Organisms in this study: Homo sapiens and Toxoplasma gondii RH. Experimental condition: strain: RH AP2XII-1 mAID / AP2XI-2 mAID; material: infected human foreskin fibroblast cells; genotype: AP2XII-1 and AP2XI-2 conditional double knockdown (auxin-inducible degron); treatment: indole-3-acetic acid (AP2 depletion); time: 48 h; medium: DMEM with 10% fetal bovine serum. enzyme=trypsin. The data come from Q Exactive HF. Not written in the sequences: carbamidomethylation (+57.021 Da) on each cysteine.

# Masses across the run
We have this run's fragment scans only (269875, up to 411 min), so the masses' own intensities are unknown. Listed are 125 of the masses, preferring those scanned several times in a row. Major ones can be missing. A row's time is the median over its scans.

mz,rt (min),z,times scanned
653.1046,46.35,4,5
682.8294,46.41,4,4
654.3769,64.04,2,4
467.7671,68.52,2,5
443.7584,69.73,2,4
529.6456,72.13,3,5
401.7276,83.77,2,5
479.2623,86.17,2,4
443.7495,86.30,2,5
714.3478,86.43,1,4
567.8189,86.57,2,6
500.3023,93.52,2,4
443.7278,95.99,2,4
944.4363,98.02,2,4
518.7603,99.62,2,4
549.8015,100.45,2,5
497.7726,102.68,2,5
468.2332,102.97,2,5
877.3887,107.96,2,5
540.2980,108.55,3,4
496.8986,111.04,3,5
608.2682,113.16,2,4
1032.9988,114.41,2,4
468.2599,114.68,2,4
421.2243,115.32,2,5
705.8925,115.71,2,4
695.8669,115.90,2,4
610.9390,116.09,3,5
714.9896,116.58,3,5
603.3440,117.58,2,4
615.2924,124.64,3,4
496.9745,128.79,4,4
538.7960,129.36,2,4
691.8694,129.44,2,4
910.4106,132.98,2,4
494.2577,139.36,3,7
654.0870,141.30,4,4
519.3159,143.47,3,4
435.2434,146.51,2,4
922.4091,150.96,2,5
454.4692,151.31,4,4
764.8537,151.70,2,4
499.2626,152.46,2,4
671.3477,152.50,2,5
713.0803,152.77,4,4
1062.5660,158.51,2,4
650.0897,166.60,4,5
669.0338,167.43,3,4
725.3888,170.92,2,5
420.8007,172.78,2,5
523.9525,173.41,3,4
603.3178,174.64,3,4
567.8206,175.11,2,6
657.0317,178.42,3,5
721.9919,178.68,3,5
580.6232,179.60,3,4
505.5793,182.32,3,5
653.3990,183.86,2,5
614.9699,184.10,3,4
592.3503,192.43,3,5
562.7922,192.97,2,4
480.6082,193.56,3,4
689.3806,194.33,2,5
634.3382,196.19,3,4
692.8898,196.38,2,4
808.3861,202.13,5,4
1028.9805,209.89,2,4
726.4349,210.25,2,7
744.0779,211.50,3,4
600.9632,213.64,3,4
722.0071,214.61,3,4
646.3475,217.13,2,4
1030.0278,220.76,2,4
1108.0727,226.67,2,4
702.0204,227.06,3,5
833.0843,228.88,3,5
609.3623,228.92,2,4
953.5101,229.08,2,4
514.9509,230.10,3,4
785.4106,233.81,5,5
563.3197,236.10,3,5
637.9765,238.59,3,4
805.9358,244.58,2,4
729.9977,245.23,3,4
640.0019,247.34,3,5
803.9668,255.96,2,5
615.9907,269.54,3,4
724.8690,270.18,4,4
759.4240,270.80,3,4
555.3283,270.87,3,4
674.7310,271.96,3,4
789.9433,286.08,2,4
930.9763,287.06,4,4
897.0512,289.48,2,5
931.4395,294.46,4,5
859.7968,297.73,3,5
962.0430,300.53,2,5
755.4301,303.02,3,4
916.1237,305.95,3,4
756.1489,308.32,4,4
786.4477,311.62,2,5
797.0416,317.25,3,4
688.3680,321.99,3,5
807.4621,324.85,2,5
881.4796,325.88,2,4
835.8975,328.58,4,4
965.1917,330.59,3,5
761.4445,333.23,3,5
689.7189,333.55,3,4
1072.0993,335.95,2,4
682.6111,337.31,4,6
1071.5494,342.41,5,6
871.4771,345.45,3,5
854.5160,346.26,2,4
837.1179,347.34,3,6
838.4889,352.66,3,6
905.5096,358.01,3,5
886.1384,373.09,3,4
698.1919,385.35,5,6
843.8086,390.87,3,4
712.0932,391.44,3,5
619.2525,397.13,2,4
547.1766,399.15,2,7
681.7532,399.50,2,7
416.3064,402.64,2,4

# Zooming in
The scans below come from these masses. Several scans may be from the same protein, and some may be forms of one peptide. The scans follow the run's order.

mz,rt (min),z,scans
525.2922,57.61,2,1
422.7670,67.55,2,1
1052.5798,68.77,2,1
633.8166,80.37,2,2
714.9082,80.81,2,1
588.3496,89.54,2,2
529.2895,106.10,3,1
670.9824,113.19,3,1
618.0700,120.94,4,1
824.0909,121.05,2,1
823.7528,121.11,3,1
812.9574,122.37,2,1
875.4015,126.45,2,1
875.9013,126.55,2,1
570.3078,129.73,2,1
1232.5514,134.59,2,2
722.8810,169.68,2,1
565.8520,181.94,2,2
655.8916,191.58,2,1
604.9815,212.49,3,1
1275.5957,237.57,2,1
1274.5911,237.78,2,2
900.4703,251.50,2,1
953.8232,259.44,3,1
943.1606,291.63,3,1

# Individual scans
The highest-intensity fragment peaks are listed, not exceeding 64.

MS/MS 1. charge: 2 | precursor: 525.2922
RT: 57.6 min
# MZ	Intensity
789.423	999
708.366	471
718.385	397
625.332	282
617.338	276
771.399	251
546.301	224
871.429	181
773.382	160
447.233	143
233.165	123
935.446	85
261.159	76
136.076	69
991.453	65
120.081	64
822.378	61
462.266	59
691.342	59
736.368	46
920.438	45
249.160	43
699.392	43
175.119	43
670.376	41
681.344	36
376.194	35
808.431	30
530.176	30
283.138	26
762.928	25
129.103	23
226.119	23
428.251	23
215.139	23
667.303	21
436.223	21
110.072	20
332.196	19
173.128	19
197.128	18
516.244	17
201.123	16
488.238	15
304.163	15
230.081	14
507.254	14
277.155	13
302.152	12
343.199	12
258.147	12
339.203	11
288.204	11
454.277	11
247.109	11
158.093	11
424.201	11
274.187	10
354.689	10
Suggested sequence: FLATAVASGGR (almost certain)
Ions assigned:
120.081 imm F
158.093 y1-17
175.119 y1
233.165 a2
258.147 int(VAS)
261.159 b2
332.196 b3
343.199 int(ATAV)
376.194 y4
447.233 y5
546.301 y6
617.338 y7
718.385 y8
789.423 y9

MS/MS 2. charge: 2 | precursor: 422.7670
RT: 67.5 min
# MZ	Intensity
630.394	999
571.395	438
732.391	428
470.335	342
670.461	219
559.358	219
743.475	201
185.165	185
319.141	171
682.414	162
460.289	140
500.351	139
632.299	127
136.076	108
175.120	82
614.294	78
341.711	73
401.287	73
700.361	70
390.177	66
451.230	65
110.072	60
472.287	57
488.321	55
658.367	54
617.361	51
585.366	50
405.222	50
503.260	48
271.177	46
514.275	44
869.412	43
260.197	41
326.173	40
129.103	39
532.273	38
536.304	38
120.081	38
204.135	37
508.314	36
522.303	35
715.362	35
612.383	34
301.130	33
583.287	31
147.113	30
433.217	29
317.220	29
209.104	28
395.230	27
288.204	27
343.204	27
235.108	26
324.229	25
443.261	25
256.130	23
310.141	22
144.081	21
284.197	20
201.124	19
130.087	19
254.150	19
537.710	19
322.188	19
Suggested sequence: SSVAVILR (almost certain)
Ions assigned:
175.120 y1
256.130 b3-18
271.177 y2-17
288.204 y2
401.287 y3
500.351 y4
571.395 y5
670.461 y6

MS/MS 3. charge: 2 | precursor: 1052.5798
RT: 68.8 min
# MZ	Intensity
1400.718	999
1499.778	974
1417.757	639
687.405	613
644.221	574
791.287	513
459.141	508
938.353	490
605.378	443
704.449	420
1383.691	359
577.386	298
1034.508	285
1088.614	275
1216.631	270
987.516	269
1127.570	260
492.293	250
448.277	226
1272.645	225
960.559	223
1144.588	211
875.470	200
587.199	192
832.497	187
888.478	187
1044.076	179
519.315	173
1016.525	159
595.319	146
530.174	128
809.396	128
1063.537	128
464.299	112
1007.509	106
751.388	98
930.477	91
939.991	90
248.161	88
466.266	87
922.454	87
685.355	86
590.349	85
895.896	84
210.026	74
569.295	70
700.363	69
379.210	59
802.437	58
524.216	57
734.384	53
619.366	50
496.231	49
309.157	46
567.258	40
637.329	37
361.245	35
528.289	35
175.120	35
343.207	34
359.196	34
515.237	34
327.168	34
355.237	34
Suggested sequence: LLQHLVQQQQSNPAASITK (almost certain)
Ions assigned:
248.161 y2
327.168 int(PAAS)
355.237 b3
361.245 y3
379.210 int(LQH)
448.277 y4
464.299 a4
492.293 b4
519.315 y5
577.386 a5
590.349 y6
605.378 b5
687.405 y7
700.363 b12-18(2+)
704.449 b6
832.497 b7
875.470 y16(2+)
888.478 y9
930.477 y17-18(2+)
960.559 b8
987.516 y18-17(2+)
1016.525 y10
1044.076 parent-17(2+)
1088.614 b9
1127.570 y11-17
1144.588 y11
1272.645 y12
1383.691 y13-17
1400.718 y13
1417.757 b12
1499.778 y14

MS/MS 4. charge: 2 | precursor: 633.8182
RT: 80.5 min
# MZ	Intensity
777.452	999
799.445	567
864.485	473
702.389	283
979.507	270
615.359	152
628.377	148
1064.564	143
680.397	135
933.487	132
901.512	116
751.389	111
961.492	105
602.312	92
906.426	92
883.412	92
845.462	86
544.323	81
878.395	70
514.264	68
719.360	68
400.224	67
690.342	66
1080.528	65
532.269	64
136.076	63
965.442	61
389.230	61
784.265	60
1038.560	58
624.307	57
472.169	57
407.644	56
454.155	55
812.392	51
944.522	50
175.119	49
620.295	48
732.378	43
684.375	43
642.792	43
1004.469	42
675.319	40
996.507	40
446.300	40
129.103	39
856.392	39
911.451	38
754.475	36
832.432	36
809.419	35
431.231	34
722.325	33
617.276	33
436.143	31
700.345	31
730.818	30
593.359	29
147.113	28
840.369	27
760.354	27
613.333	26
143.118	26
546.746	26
Suggested sequence: EGTDSPSFSLVK (almost certain)
Ions assigned:
129.103 y1-18
147.113 y1
389.230 y7(2+)
446.300 y4
472.169 b5-18
532.269 y10-17(2+)
593.359 y5
680.397 y6
777.452 y7
864.485 y8
961.492 y9-18
979.507 y9

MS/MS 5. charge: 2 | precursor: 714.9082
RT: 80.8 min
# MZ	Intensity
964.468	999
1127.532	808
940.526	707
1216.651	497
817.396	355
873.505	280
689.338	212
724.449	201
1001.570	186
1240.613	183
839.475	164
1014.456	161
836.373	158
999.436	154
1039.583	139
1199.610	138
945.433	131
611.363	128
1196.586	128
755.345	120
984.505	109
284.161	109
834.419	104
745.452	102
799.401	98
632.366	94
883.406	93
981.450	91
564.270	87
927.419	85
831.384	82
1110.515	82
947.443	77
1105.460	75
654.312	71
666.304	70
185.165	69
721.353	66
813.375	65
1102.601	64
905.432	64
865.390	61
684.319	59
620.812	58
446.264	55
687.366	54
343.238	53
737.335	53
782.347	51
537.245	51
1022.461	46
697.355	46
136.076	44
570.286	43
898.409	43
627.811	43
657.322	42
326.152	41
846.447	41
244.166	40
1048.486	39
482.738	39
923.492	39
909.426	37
Suggested sequence: LVGGTGAGALSVAVEK (highly likely)
Ions assigned:
185.165 a2
446.264 y4
632.366 y6
745.452 y7
873.505 y9
1001.570 y11
1102.601 y12
1199.610 y14-17
1216.651 y14
Likely also present: KPTDGASSSNCVTDISHLVR, 3+, precursor 715.35. Ions: y5 611.363, b7 657.322, y6 724.449, b9 831.384, y7 839.475, y8 940.526, b10 945.433, b11 1105.460

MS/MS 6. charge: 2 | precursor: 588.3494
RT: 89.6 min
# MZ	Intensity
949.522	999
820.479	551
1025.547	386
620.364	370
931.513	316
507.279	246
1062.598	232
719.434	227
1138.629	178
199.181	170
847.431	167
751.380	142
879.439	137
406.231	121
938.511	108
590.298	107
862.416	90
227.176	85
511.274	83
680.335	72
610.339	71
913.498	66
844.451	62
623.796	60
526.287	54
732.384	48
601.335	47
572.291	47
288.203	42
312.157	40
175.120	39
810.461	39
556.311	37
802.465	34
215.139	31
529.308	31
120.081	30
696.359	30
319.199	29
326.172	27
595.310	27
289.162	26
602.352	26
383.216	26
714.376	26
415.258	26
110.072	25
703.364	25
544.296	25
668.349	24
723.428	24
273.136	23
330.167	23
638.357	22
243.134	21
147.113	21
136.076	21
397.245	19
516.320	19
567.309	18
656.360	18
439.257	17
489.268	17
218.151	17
Suggested sequence: LLETVLTSTAK (almost certain)
Ions assigned:
147.113 y1
199.181 a2
215.139 int(LT)
218.151 y2
227.176 b2
243.134 int(LE)
312.157 int(ETV-18)
319.199 y3
330.167 int(ETV)
406.231 y4
415.258 int(TVLT)
439.257 b4-18
489.268 y5-18
507.279 y5
602.352 y6-18
620.364 y6
719.434 y7
802.465 y8-18
820.479 y8
931.513 y9-18
949.522 y9
1062.598 y10

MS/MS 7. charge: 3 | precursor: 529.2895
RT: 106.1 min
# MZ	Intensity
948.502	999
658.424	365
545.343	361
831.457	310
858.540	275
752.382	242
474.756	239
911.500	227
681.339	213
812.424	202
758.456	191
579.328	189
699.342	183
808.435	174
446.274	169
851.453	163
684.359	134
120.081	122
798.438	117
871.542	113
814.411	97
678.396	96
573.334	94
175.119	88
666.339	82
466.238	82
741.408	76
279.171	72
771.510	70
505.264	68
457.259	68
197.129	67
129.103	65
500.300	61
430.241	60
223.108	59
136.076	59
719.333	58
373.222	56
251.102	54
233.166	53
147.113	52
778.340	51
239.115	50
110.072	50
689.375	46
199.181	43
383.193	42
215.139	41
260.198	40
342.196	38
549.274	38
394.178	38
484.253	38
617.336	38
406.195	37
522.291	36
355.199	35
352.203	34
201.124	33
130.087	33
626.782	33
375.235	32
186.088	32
Suggested sequence: LFYTIPVAHNPTGR (highly likely)
Ions assigned:
110.072 imm H
120.081 imm F
136.076 imm Y
175.119 y1
233.166 a2
430.241 y4
466.238 y9-17(2+)
474.756 y9(2+)
522.291 y10-18(2+)
681.339 y6
752.382 y7
851.453 y8
948.502 y9

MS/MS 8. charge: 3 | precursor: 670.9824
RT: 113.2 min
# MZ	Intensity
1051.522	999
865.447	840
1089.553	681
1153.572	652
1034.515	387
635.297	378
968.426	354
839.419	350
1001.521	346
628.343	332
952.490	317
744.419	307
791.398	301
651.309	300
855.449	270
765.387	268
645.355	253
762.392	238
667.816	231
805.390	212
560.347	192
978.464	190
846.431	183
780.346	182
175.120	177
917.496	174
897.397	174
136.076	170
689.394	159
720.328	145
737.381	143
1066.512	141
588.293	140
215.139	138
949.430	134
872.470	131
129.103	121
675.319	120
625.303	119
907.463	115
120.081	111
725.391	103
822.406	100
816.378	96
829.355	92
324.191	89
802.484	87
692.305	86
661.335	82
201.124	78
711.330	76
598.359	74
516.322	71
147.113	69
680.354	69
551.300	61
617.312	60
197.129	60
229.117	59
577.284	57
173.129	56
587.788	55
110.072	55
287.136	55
Suggested sequence: LSFSYYCGDDLETGVKR at M+1 (almost certain)
Ions assigned:
120.081 imm F
136.076 imm Y
173.129 a2
175.120 y1
201.124 b2
560.347 y5
625.303 y11(2+)
689.394 y6
802.484 y7
917.496 y8
1089.553 y10

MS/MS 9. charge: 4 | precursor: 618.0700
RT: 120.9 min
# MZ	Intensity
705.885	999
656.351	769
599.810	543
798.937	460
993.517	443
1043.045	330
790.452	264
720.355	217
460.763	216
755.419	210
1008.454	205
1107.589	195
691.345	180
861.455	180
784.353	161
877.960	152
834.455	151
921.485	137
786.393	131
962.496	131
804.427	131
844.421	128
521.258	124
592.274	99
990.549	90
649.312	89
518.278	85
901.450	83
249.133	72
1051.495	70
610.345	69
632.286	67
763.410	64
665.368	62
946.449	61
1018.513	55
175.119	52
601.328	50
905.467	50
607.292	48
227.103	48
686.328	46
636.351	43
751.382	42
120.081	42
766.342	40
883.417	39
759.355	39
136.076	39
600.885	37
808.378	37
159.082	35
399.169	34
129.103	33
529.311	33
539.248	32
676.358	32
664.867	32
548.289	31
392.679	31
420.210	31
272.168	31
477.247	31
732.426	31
Suggested sequence: GTPEVGSSSASVVLYDVQHQRPR (almost certain)
Ions assigned:
136.076 imm Y
175.119 y1
227.103 int(PE)
460.763 y7(2+)
518.278 y8(2+)
599.810 y9(2+)
656.351 y10(2+)
705.885 y11(2+)
755.419 y12(2+)
784.353 b9-18
798.937 y13(2+)
804.427 y6-17
834.455 y14(2+)
921.485 y16(2+)
993.517 y18(2+)
1018.513 y8-17
1043.045 y19(2+)

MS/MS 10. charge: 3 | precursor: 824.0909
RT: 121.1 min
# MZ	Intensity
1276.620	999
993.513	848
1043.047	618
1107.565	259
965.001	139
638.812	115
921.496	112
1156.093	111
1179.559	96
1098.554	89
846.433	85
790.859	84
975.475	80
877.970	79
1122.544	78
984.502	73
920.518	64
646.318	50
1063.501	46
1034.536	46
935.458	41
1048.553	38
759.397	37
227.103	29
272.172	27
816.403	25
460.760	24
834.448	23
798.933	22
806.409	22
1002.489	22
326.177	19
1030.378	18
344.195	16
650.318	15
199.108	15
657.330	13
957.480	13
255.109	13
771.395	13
Suggested sequence: GTPEVGSSSASVVLYDVQHQRPR at M+1 (almost certain)
Ions assigned:
199.108 int(TP)
227.103 int(PE)
272.172 y2
460.760 y7(2+)
798.933 y13(2+)
834.448 y14(2+)
877.970 y15(2+)
920.518 y7
965.001 y17(2+)
984.502 y18-18(2+)
993.513 y18(2+)
1034.536 y19-17(2+)
1043.047 y19(2+)
1098.554 y20-18(2+)
1107.565 y20(2+)
1156.093 y21(2+)

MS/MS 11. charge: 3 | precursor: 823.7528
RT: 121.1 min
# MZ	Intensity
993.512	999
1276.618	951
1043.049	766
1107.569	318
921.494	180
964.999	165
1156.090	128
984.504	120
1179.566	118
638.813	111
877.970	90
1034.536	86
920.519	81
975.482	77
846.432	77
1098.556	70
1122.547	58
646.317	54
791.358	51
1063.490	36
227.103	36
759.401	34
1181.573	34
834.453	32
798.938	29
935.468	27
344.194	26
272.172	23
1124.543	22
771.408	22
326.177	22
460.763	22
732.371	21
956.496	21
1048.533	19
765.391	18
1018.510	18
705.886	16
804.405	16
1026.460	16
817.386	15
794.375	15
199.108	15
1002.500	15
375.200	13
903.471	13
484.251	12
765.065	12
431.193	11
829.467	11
Same neutral mass as scan 9, at another charge and at about the same time. Shared peaks include that scan's y7(2+), y11(2+), y13(2+), y14(2+), y16(2+), y18(2+) and y19(2+).
Suggested sequence: GTPEVGSSSASVVLYDVQHQRPR (almost certain)
Ions assigned:
199.108 int(TP)
227.103 int(PE)
272.172 y2
460.763 y7(2+)
705.886 y11(2+)
798.938 y13(2+)
834.453 y14(2+)
877.970 y15(2+)
920.519 y7
921.494 y16(2+)
956.496 y17-17(2+)
964.999 y17(2+)
984.504 y18-18(2+)
993.512 y18(2+)
1034.536 y19-17(2+)
1043.049 y19(2+)
1098.556 y20-18(2+)
1107.569 y20(2+)
1156.090 y21(2+)
1181.573 y9-17

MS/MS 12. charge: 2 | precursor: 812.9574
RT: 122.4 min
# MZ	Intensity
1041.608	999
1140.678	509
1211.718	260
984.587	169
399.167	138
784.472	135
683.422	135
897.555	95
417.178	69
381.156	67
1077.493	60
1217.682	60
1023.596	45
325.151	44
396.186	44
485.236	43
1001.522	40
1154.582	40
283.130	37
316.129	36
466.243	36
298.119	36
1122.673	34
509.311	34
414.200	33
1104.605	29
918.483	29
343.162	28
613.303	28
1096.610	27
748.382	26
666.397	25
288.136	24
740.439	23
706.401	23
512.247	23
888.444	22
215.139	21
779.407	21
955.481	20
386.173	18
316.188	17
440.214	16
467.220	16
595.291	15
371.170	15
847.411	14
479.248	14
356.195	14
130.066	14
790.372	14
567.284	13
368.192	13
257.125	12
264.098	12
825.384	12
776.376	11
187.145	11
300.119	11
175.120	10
Suggested sequence: EVNAAVGSLTPVQALR (almost certain)
Ions assigned:
175.120 y1
187.145 int(LT-28)
215.139 int(LT)
257.125 int(NAA)
325.151 b3-18
343.162 b3
356.195 int(VNAA)
396.186 b4-18
414.200 b4
485.236 b5
509.311 int(PVQAL)
567.284 b6-17
666.397 y6-17
683.422 y6
784.472 y7
897.555 y8
984.587 y9
1023.596 y10-18
1041.608 y10
1122.673 y11-18
1140.678 y11
1211.718 y12

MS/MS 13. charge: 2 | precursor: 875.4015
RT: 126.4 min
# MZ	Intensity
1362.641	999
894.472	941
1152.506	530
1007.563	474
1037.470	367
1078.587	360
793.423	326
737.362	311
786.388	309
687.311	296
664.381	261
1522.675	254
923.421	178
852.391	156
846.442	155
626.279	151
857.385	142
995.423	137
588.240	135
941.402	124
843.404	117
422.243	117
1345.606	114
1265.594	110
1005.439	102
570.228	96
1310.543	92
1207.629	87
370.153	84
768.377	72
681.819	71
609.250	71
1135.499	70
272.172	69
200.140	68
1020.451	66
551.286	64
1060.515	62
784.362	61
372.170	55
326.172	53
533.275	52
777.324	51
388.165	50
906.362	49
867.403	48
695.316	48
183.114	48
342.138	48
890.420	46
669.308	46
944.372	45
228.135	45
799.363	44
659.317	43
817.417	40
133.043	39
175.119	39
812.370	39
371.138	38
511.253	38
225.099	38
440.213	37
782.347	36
Suggested sequence: QVCPLDNADWEFQK (almost certain)
Ions assigned:
133.043 imm C(cam)
200.140 a2
228.135 b2
326.172 int(PLD)
370.153 b3-18
371.138 b3-17
388.165 b3
422.243 y3
440.213 int(PLDN)
511.253 int(PLDNA)
533.275 y4-18
551.286 y4
626.279 int(PLDNAD)
681.819 y11(2+)
695.316 b6-18
737.362 y5
852.391 y6
923.421 y7
995.423 b9-18
1020.451 y8-17
1037.470 y8
1152.506 y9
1265.594 y10
1310.543 b11-18
1345.606 y11-17
1362.641 y11
1522.675 y12
Likely also present: SHFSEVVGPDEGGDEALTEYQVVR, 3+, precursor 874.08. Ions: y1 175.119, b2 225.099, b3 372.170, b5 588.240, y5 664.381, b6 687.311, y6 793.423, b8 843.404, y7 894.472, y8 1007.563, y9 1078.587, y10 1207.629

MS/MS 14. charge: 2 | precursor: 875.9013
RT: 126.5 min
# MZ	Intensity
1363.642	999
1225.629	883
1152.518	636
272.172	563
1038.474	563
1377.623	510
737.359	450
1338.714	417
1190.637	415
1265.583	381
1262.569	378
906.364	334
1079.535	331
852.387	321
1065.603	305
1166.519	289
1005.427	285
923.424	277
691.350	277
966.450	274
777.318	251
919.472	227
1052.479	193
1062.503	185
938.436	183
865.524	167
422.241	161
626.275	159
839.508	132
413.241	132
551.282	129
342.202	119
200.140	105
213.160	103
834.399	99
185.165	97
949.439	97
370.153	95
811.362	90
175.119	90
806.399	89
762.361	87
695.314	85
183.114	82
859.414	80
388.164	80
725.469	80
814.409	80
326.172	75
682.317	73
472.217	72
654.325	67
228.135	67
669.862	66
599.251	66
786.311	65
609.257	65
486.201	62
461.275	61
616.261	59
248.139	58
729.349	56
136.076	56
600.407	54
Suggested sequence: QVCPLDNADWEFQK at M+1 (almost certain)
Ions assigned:
200.140 a2
228.135 b2
326.172 int(PLD)
370.153 b3-18
388.164 b3
422.241 y3
486.201 int(CPLD)
551.282 y4
626.275 int(PLDNAD)
695.314 b6-18
737.359 y5
811.362 y13(2+)
852.387 y6
923.424 y7
1265.583 y10

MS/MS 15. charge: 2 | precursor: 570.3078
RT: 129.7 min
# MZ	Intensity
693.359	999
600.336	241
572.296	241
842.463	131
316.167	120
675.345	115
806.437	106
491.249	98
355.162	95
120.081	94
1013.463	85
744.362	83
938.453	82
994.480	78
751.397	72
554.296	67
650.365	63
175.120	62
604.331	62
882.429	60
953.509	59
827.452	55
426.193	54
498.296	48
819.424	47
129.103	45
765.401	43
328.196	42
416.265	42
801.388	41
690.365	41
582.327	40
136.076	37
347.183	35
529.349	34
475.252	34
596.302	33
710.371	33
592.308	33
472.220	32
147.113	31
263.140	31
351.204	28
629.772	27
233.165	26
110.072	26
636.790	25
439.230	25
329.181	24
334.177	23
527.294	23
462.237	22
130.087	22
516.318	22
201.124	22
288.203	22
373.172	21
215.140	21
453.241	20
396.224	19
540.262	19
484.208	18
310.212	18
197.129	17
Suggested sequence: VSFLPGTSFGK (almost certain)
Ions assigned:
120.081 imm F
129.103 y1-18
130.087 y1-17
147.113 y1
316.167 b3-18
334.177 b3
347.183 y7(2+)
351.204 y3
596.302 y6
675.345 y7-18
693.359 y7
806.437 y8
953.509 y9

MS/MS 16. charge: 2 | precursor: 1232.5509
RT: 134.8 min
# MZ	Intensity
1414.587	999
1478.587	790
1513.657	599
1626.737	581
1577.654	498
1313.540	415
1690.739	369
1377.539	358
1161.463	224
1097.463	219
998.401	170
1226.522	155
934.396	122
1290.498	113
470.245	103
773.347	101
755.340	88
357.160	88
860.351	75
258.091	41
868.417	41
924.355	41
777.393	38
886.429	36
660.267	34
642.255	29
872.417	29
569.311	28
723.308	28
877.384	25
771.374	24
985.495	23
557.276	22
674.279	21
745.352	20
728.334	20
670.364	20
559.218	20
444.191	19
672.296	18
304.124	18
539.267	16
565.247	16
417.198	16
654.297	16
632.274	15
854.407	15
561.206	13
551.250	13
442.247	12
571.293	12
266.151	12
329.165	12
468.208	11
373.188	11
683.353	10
Suggested sequence: not identified

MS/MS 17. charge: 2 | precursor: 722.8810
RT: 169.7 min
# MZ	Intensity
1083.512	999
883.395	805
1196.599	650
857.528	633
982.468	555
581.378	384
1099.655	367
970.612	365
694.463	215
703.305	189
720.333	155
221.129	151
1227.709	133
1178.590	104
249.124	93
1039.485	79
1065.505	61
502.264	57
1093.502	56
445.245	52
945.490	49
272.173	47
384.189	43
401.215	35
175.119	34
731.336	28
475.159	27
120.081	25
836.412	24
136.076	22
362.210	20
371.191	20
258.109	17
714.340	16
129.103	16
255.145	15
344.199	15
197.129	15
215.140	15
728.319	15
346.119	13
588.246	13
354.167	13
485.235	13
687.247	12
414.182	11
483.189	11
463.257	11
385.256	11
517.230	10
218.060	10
Suggested sequence: GCQELYLPVIPR (highly likely)
Ions assigned:
136.076 imm Y
175.119 y1
218.060 b2
255.145 y2-17
272.173 y2
346.119 b3
371.191 int(QEL)
385.256 y3
475.159 b4
581.378 y5
588.246 b5
694.463 y6
857.528 y7
970.612 y8
1099.655 y9
1227.709 y10

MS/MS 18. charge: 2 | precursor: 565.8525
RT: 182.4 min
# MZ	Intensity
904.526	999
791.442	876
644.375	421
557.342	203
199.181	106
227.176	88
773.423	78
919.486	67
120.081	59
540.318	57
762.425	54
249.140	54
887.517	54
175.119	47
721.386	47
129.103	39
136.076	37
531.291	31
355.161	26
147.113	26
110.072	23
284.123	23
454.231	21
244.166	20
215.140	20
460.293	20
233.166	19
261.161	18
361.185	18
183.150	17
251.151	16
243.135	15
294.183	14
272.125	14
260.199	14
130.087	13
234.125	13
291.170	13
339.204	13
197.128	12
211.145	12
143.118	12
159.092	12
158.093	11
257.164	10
Suggested sequence: unassigned

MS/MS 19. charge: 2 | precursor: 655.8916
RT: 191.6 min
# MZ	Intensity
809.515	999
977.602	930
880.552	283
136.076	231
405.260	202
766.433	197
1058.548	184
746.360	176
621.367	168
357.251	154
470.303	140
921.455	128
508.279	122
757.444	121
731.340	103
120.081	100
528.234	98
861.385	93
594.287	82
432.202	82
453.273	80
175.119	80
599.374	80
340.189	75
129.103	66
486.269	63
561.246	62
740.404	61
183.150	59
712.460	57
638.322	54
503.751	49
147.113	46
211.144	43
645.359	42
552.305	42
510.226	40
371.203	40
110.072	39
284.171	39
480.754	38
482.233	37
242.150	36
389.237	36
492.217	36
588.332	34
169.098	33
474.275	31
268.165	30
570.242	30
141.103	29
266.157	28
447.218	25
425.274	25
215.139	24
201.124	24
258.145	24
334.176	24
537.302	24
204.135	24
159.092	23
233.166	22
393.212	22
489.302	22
Suggested sequence: LGYPAPLELPIK (almost certain)
Ions assigned:
129.103 y1-18
136.076 imm Y
141.103 int(PA-28)
147.113 y1
169.098 int(PA)
183.150 int(PL-28)
211.144 int(PL)
334.176 b3
340.189 int(PLE)
357.251 y3
405.260 y7(2+)
453.273 int(PLEL)
489.302 y9(2+)
508.279 int(PAPLE)
599.374 y5
712.460 y6
809.515 y7
880.552 y8
977.602 y9

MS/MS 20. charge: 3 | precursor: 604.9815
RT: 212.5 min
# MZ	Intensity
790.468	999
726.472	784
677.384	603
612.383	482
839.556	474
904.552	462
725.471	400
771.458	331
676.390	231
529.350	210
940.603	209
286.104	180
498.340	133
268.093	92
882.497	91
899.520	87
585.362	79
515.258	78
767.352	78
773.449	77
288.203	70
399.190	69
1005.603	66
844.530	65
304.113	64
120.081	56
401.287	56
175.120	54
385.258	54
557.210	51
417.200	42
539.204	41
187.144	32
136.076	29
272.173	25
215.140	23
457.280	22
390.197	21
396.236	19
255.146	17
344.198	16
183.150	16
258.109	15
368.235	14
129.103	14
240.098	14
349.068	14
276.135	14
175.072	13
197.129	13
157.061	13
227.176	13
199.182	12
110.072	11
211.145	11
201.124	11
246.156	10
Suggested sequence: GCHTTPLFQCLLLPR (highly likely)
Ions assigned:
110.072 imm H
120.081 imm F
175.120 y1
255.146 y2-17
272.173 y2
368.235 y3-17
385.258 y3
498.340 y4
539.204 b5-18
557.210 b5
767.352 b7
771.458 y6
882.497 y7-17
899.520 y7

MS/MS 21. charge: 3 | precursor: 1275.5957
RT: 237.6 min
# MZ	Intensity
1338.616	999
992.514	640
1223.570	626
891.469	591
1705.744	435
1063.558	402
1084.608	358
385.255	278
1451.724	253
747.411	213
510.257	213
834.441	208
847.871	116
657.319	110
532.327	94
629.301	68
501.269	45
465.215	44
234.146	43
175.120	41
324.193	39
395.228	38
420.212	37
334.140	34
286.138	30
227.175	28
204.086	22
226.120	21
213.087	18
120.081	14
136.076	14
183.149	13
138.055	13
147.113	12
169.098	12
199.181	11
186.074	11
Suggested sequence: LLFSTYLGEGPEANSCSSGPDSTLDCATGSSQFPIR at M+3 (highly likely) or LLFSTYLGEGPEAN[Deamidated]SCSSGPDSTLDCATGSSQFPIR at M+2 (less likely)
Deamidation and a 13C precursor both add about 1 Da.
Ions assigned, taking the likeliest candidate:
120.081 imm F
136.076 imm Y
175.120 y1
199.181 a2
213.087 int(PD)
227.175 b2
385.255 y3
532.327 y4
747.411 y6
834.441 y7
891.469 y8
992.514 y9
1063.558 y10
1223.570 y11
1338.616 y12
1451.724 y13

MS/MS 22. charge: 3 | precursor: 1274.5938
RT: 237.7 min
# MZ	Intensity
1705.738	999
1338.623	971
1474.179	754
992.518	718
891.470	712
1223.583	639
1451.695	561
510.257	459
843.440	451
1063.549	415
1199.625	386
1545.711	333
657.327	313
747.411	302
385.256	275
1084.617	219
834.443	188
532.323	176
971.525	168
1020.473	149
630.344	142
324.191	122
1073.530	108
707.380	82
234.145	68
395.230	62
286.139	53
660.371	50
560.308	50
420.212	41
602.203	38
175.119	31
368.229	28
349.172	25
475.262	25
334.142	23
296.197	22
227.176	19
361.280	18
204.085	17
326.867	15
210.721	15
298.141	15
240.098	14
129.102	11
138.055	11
Suggested sequence: LLFSTYLGEGPEANSCSSGPDSTLDCATGSSQFPIR (highly likely)
Ions assigned:
175.119 y1
227.176 b2
298.141 int(PEA)
368.229 y3-17
385.256 y3
532.323 y4
707.380 b6-18
747.411 y6
834.443 y7
891.470 y8
992.518 y9
1063.549 y10
1223.583 y11
1338.623 y12
1451.695 y13

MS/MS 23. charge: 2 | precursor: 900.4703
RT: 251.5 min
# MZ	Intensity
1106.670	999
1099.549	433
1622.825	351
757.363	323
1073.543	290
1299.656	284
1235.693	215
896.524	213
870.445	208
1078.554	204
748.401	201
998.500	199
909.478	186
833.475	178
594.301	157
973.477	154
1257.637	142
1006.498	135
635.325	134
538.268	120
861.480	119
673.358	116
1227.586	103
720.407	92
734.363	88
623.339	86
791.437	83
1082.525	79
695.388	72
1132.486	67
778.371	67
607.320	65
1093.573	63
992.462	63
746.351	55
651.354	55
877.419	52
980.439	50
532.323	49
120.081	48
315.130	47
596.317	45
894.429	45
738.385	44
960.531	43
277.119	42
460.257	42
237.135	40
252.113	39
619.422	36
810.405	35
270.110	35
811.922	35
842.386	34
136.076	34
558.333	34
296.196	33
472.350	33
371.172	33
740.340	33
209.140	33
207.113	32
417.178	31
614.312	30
Suggested sequence: EASFEEPIGGYFLIVK at M+1 (more likely than not)
Ions assigned:
120.081 imm F
136.076 imm Y
270.110 b3-18
417.178 b4-18
472.350 y4
619.422 y5
896.524 y8
1106.670 y10
1235.693 y11

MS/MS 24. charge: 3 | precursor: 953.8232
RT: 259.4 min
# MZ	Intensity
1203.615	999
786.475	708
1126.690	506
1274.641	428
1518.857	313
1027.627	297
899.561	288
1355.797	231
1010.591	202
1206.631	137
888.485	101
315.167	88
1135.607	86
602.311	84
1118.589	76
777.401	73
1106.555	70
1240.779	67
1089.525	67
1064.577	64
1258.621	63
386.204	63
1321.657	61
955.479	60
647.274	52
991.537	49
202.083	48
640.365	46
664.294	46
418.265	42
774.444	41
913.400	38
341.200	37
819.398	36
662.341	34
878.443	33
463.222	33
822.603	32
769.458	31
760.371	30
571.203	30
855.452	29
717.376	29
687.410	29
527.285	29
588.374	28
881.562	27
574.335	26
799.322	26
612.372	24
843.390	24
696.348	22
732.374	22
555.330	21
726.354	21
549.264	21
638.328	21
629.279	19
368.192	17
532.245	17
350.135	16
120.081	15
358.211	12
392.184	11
Suggested sequence: LQDGLLHITTCSFVAPW[Dioxidation]NSLSLAQR (about even)
Ions assigned:
120.081 imm F
315.167 int(NSL)
527.285 b5
574.335 y5
602.311 y10(2+)
612.372 a6
640.365 b6
687.410 y6
774.444 y7
888.485 y8
1089.525 y9-17
1106.555 y9
1203.615 y10
1274.641 y11
1321.657 b12-18

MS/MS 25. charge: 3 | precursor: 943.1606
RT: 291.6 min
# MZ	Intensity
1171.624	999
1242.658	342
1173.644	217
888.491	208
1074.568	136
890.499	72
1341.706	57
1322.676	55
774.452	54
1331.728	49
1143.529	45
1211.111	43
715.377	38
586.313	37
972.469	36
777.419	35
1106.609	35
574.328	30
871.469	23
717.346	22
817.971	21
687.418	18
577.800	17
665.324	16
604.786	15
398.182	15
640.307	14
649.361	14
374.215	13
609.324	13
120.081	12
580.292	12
Suggested sequence: LQDGLLHITTCSFVAPWNSLSLAQR (highly likely)
Ions assigned:
120.081 imm F
374.215 y3
398.182 int(PWN)
574.328 y5
577.800 y10-17(2+)
586.313 y10(2+)
687.418 y6
774.452 y7
777.419 b7
871.469 y8-17
888.491 y8
890.499 b8
1074.568 y9
1171.624 y10
1242.658 y11
1341.706 y12

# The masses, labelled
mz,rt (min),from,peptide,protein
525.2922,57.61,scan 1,FLATAVASGGR,Small-subunit processome Utp12 domain-containing protein (A0A7J6K8H8)
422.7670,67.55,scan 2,SSVAVILR,Small-subunit processome Utp12 domain-containing protein (A0A7J6K8H8)
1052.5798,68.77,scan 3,LLQHLVQQQQSNPAASITK,Small-subunit processome Utp12 domain-containing protein (A0A7J6K8H8)
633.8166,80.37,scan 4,EGTDSPSFSLVK,Small-subunit processome Utp12 domain-containing protein (A0A7J6K8H8)
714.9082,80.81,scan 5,LVGGTGAGALSVAVEK,Small-subunit processome Utp12 domain-containing protein (A0A7J6K8H8)
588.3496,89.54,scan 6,LLETVLTSTAK,Small-subunit processome Utp12 domain-containing protein (A0A7J6K8H8)
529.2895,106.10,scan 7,LFYTIPVAHNPTGR,"Aminotransferase, putative (B9PWE5)"
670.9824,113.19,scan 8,LSFSYYCGDDLETGVKR at M+1,"Aminotransferase, putative (B9PWE5)"
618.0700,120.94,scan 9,GTPEVGSSSASVVLYDVQHQRPR,Small-subunit processome Utp12 domain-containing protein (A0A7J6K8H8)
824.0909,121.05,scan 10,GTPEVGSSSASVVLYDVQHQRPR at M+1,Small-subunit processome Utp12 domain-containing protein (A0A7J6K8H8)
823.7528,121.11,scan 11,GTPEVGSSSASVVLYDVQHQRPR,Small-subunit processome Utp12 domain-containing protein (A0A7J6K8H8)
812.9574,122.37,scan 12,EVNAAVGSLTPVQALR,Small-subunit processome Utp12 domain-containing protein (A0A7J6K8H8)
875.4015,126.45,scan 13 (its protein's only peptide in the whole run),QVCPLDNADWEFQK,Ring box protein 1 family protein (A0A125YHW3) (rests on one peptide)
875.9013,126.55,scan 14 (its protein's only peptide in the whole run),QVCPLDNADWEFQK at M+1,Ring box protein 1 family protein (A0A125YHW3) (rests on one peptide)
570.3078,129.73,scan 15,VSFLPGTSFGK,"Aminotransferase, putative (B9PWE5)"
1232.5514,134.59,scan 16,no label,-
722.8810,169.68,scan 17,GCQELYLPVIPR,Small-subunit processome Utp12 domain-containing protein (A0A7J6K8H8)
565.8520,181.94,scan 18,no label,-
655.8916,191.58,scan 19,LGYPAPLELPIK,"Aminotransferase, putative (B9PWE5)"
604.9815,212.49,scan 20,GCHTTPLFQCLLLPR,Small-subunit processome Utp12 domain-containing protein (A0A7J6K8H8)
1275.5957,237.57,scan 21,LLFSTYLGEGPEANSCSSGPDSTLDCATGSSQFPIR at M+3,Small-subunit processome Utp12 domain-containing protein (A0A7J6K8H8)
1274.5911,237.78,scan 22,LLFSTYLGEGPEANSCSSGPDSTLDCATGSSQFPIR,Small-subunit processome Utp12 domain-containing protein (A0A7J6K8H8)
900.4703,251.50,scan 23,EASFEEPIGGYFLIVK at M+1 (uncertain),"Aminotransferase, putative (B9PWE5), if the peptide is right"
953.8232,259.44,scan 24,LQDGLLHITTCSFVAPW[Dioxidation]NSLSLAQR (only a guess),"TIMP1, if the peptide is right"
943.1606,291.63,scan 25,LQDGLLHITTCSFVAPWNSLSLAQR,TIMP1

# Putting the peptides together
- Scans 1, 2, 3, 4, 5, 6, 9, 10, 11, 12, 17, 20, 21 and 22: 11 peptides of Small-subunit processome Utp12 domain-containing protein (TGRH88_035640, A0A7J6K8H8, Toxoplasma gondii). These scans cover residues 34-44, 146-181, 248-270, 273-288, 397-408, 488-502, 508-519, 623-630, 640-650 and 654-688 of its 774 residues.
- Scans 7, 8, 15 and 19: 4 peptides of Aminotransferase, putative (BN1205_062670, B9PWE5, Toxoplasma gondii). These scans cover residues 38-49, 170-183, 357-367 and 375-391 of its 411 residues. Scan 23 may belong here too.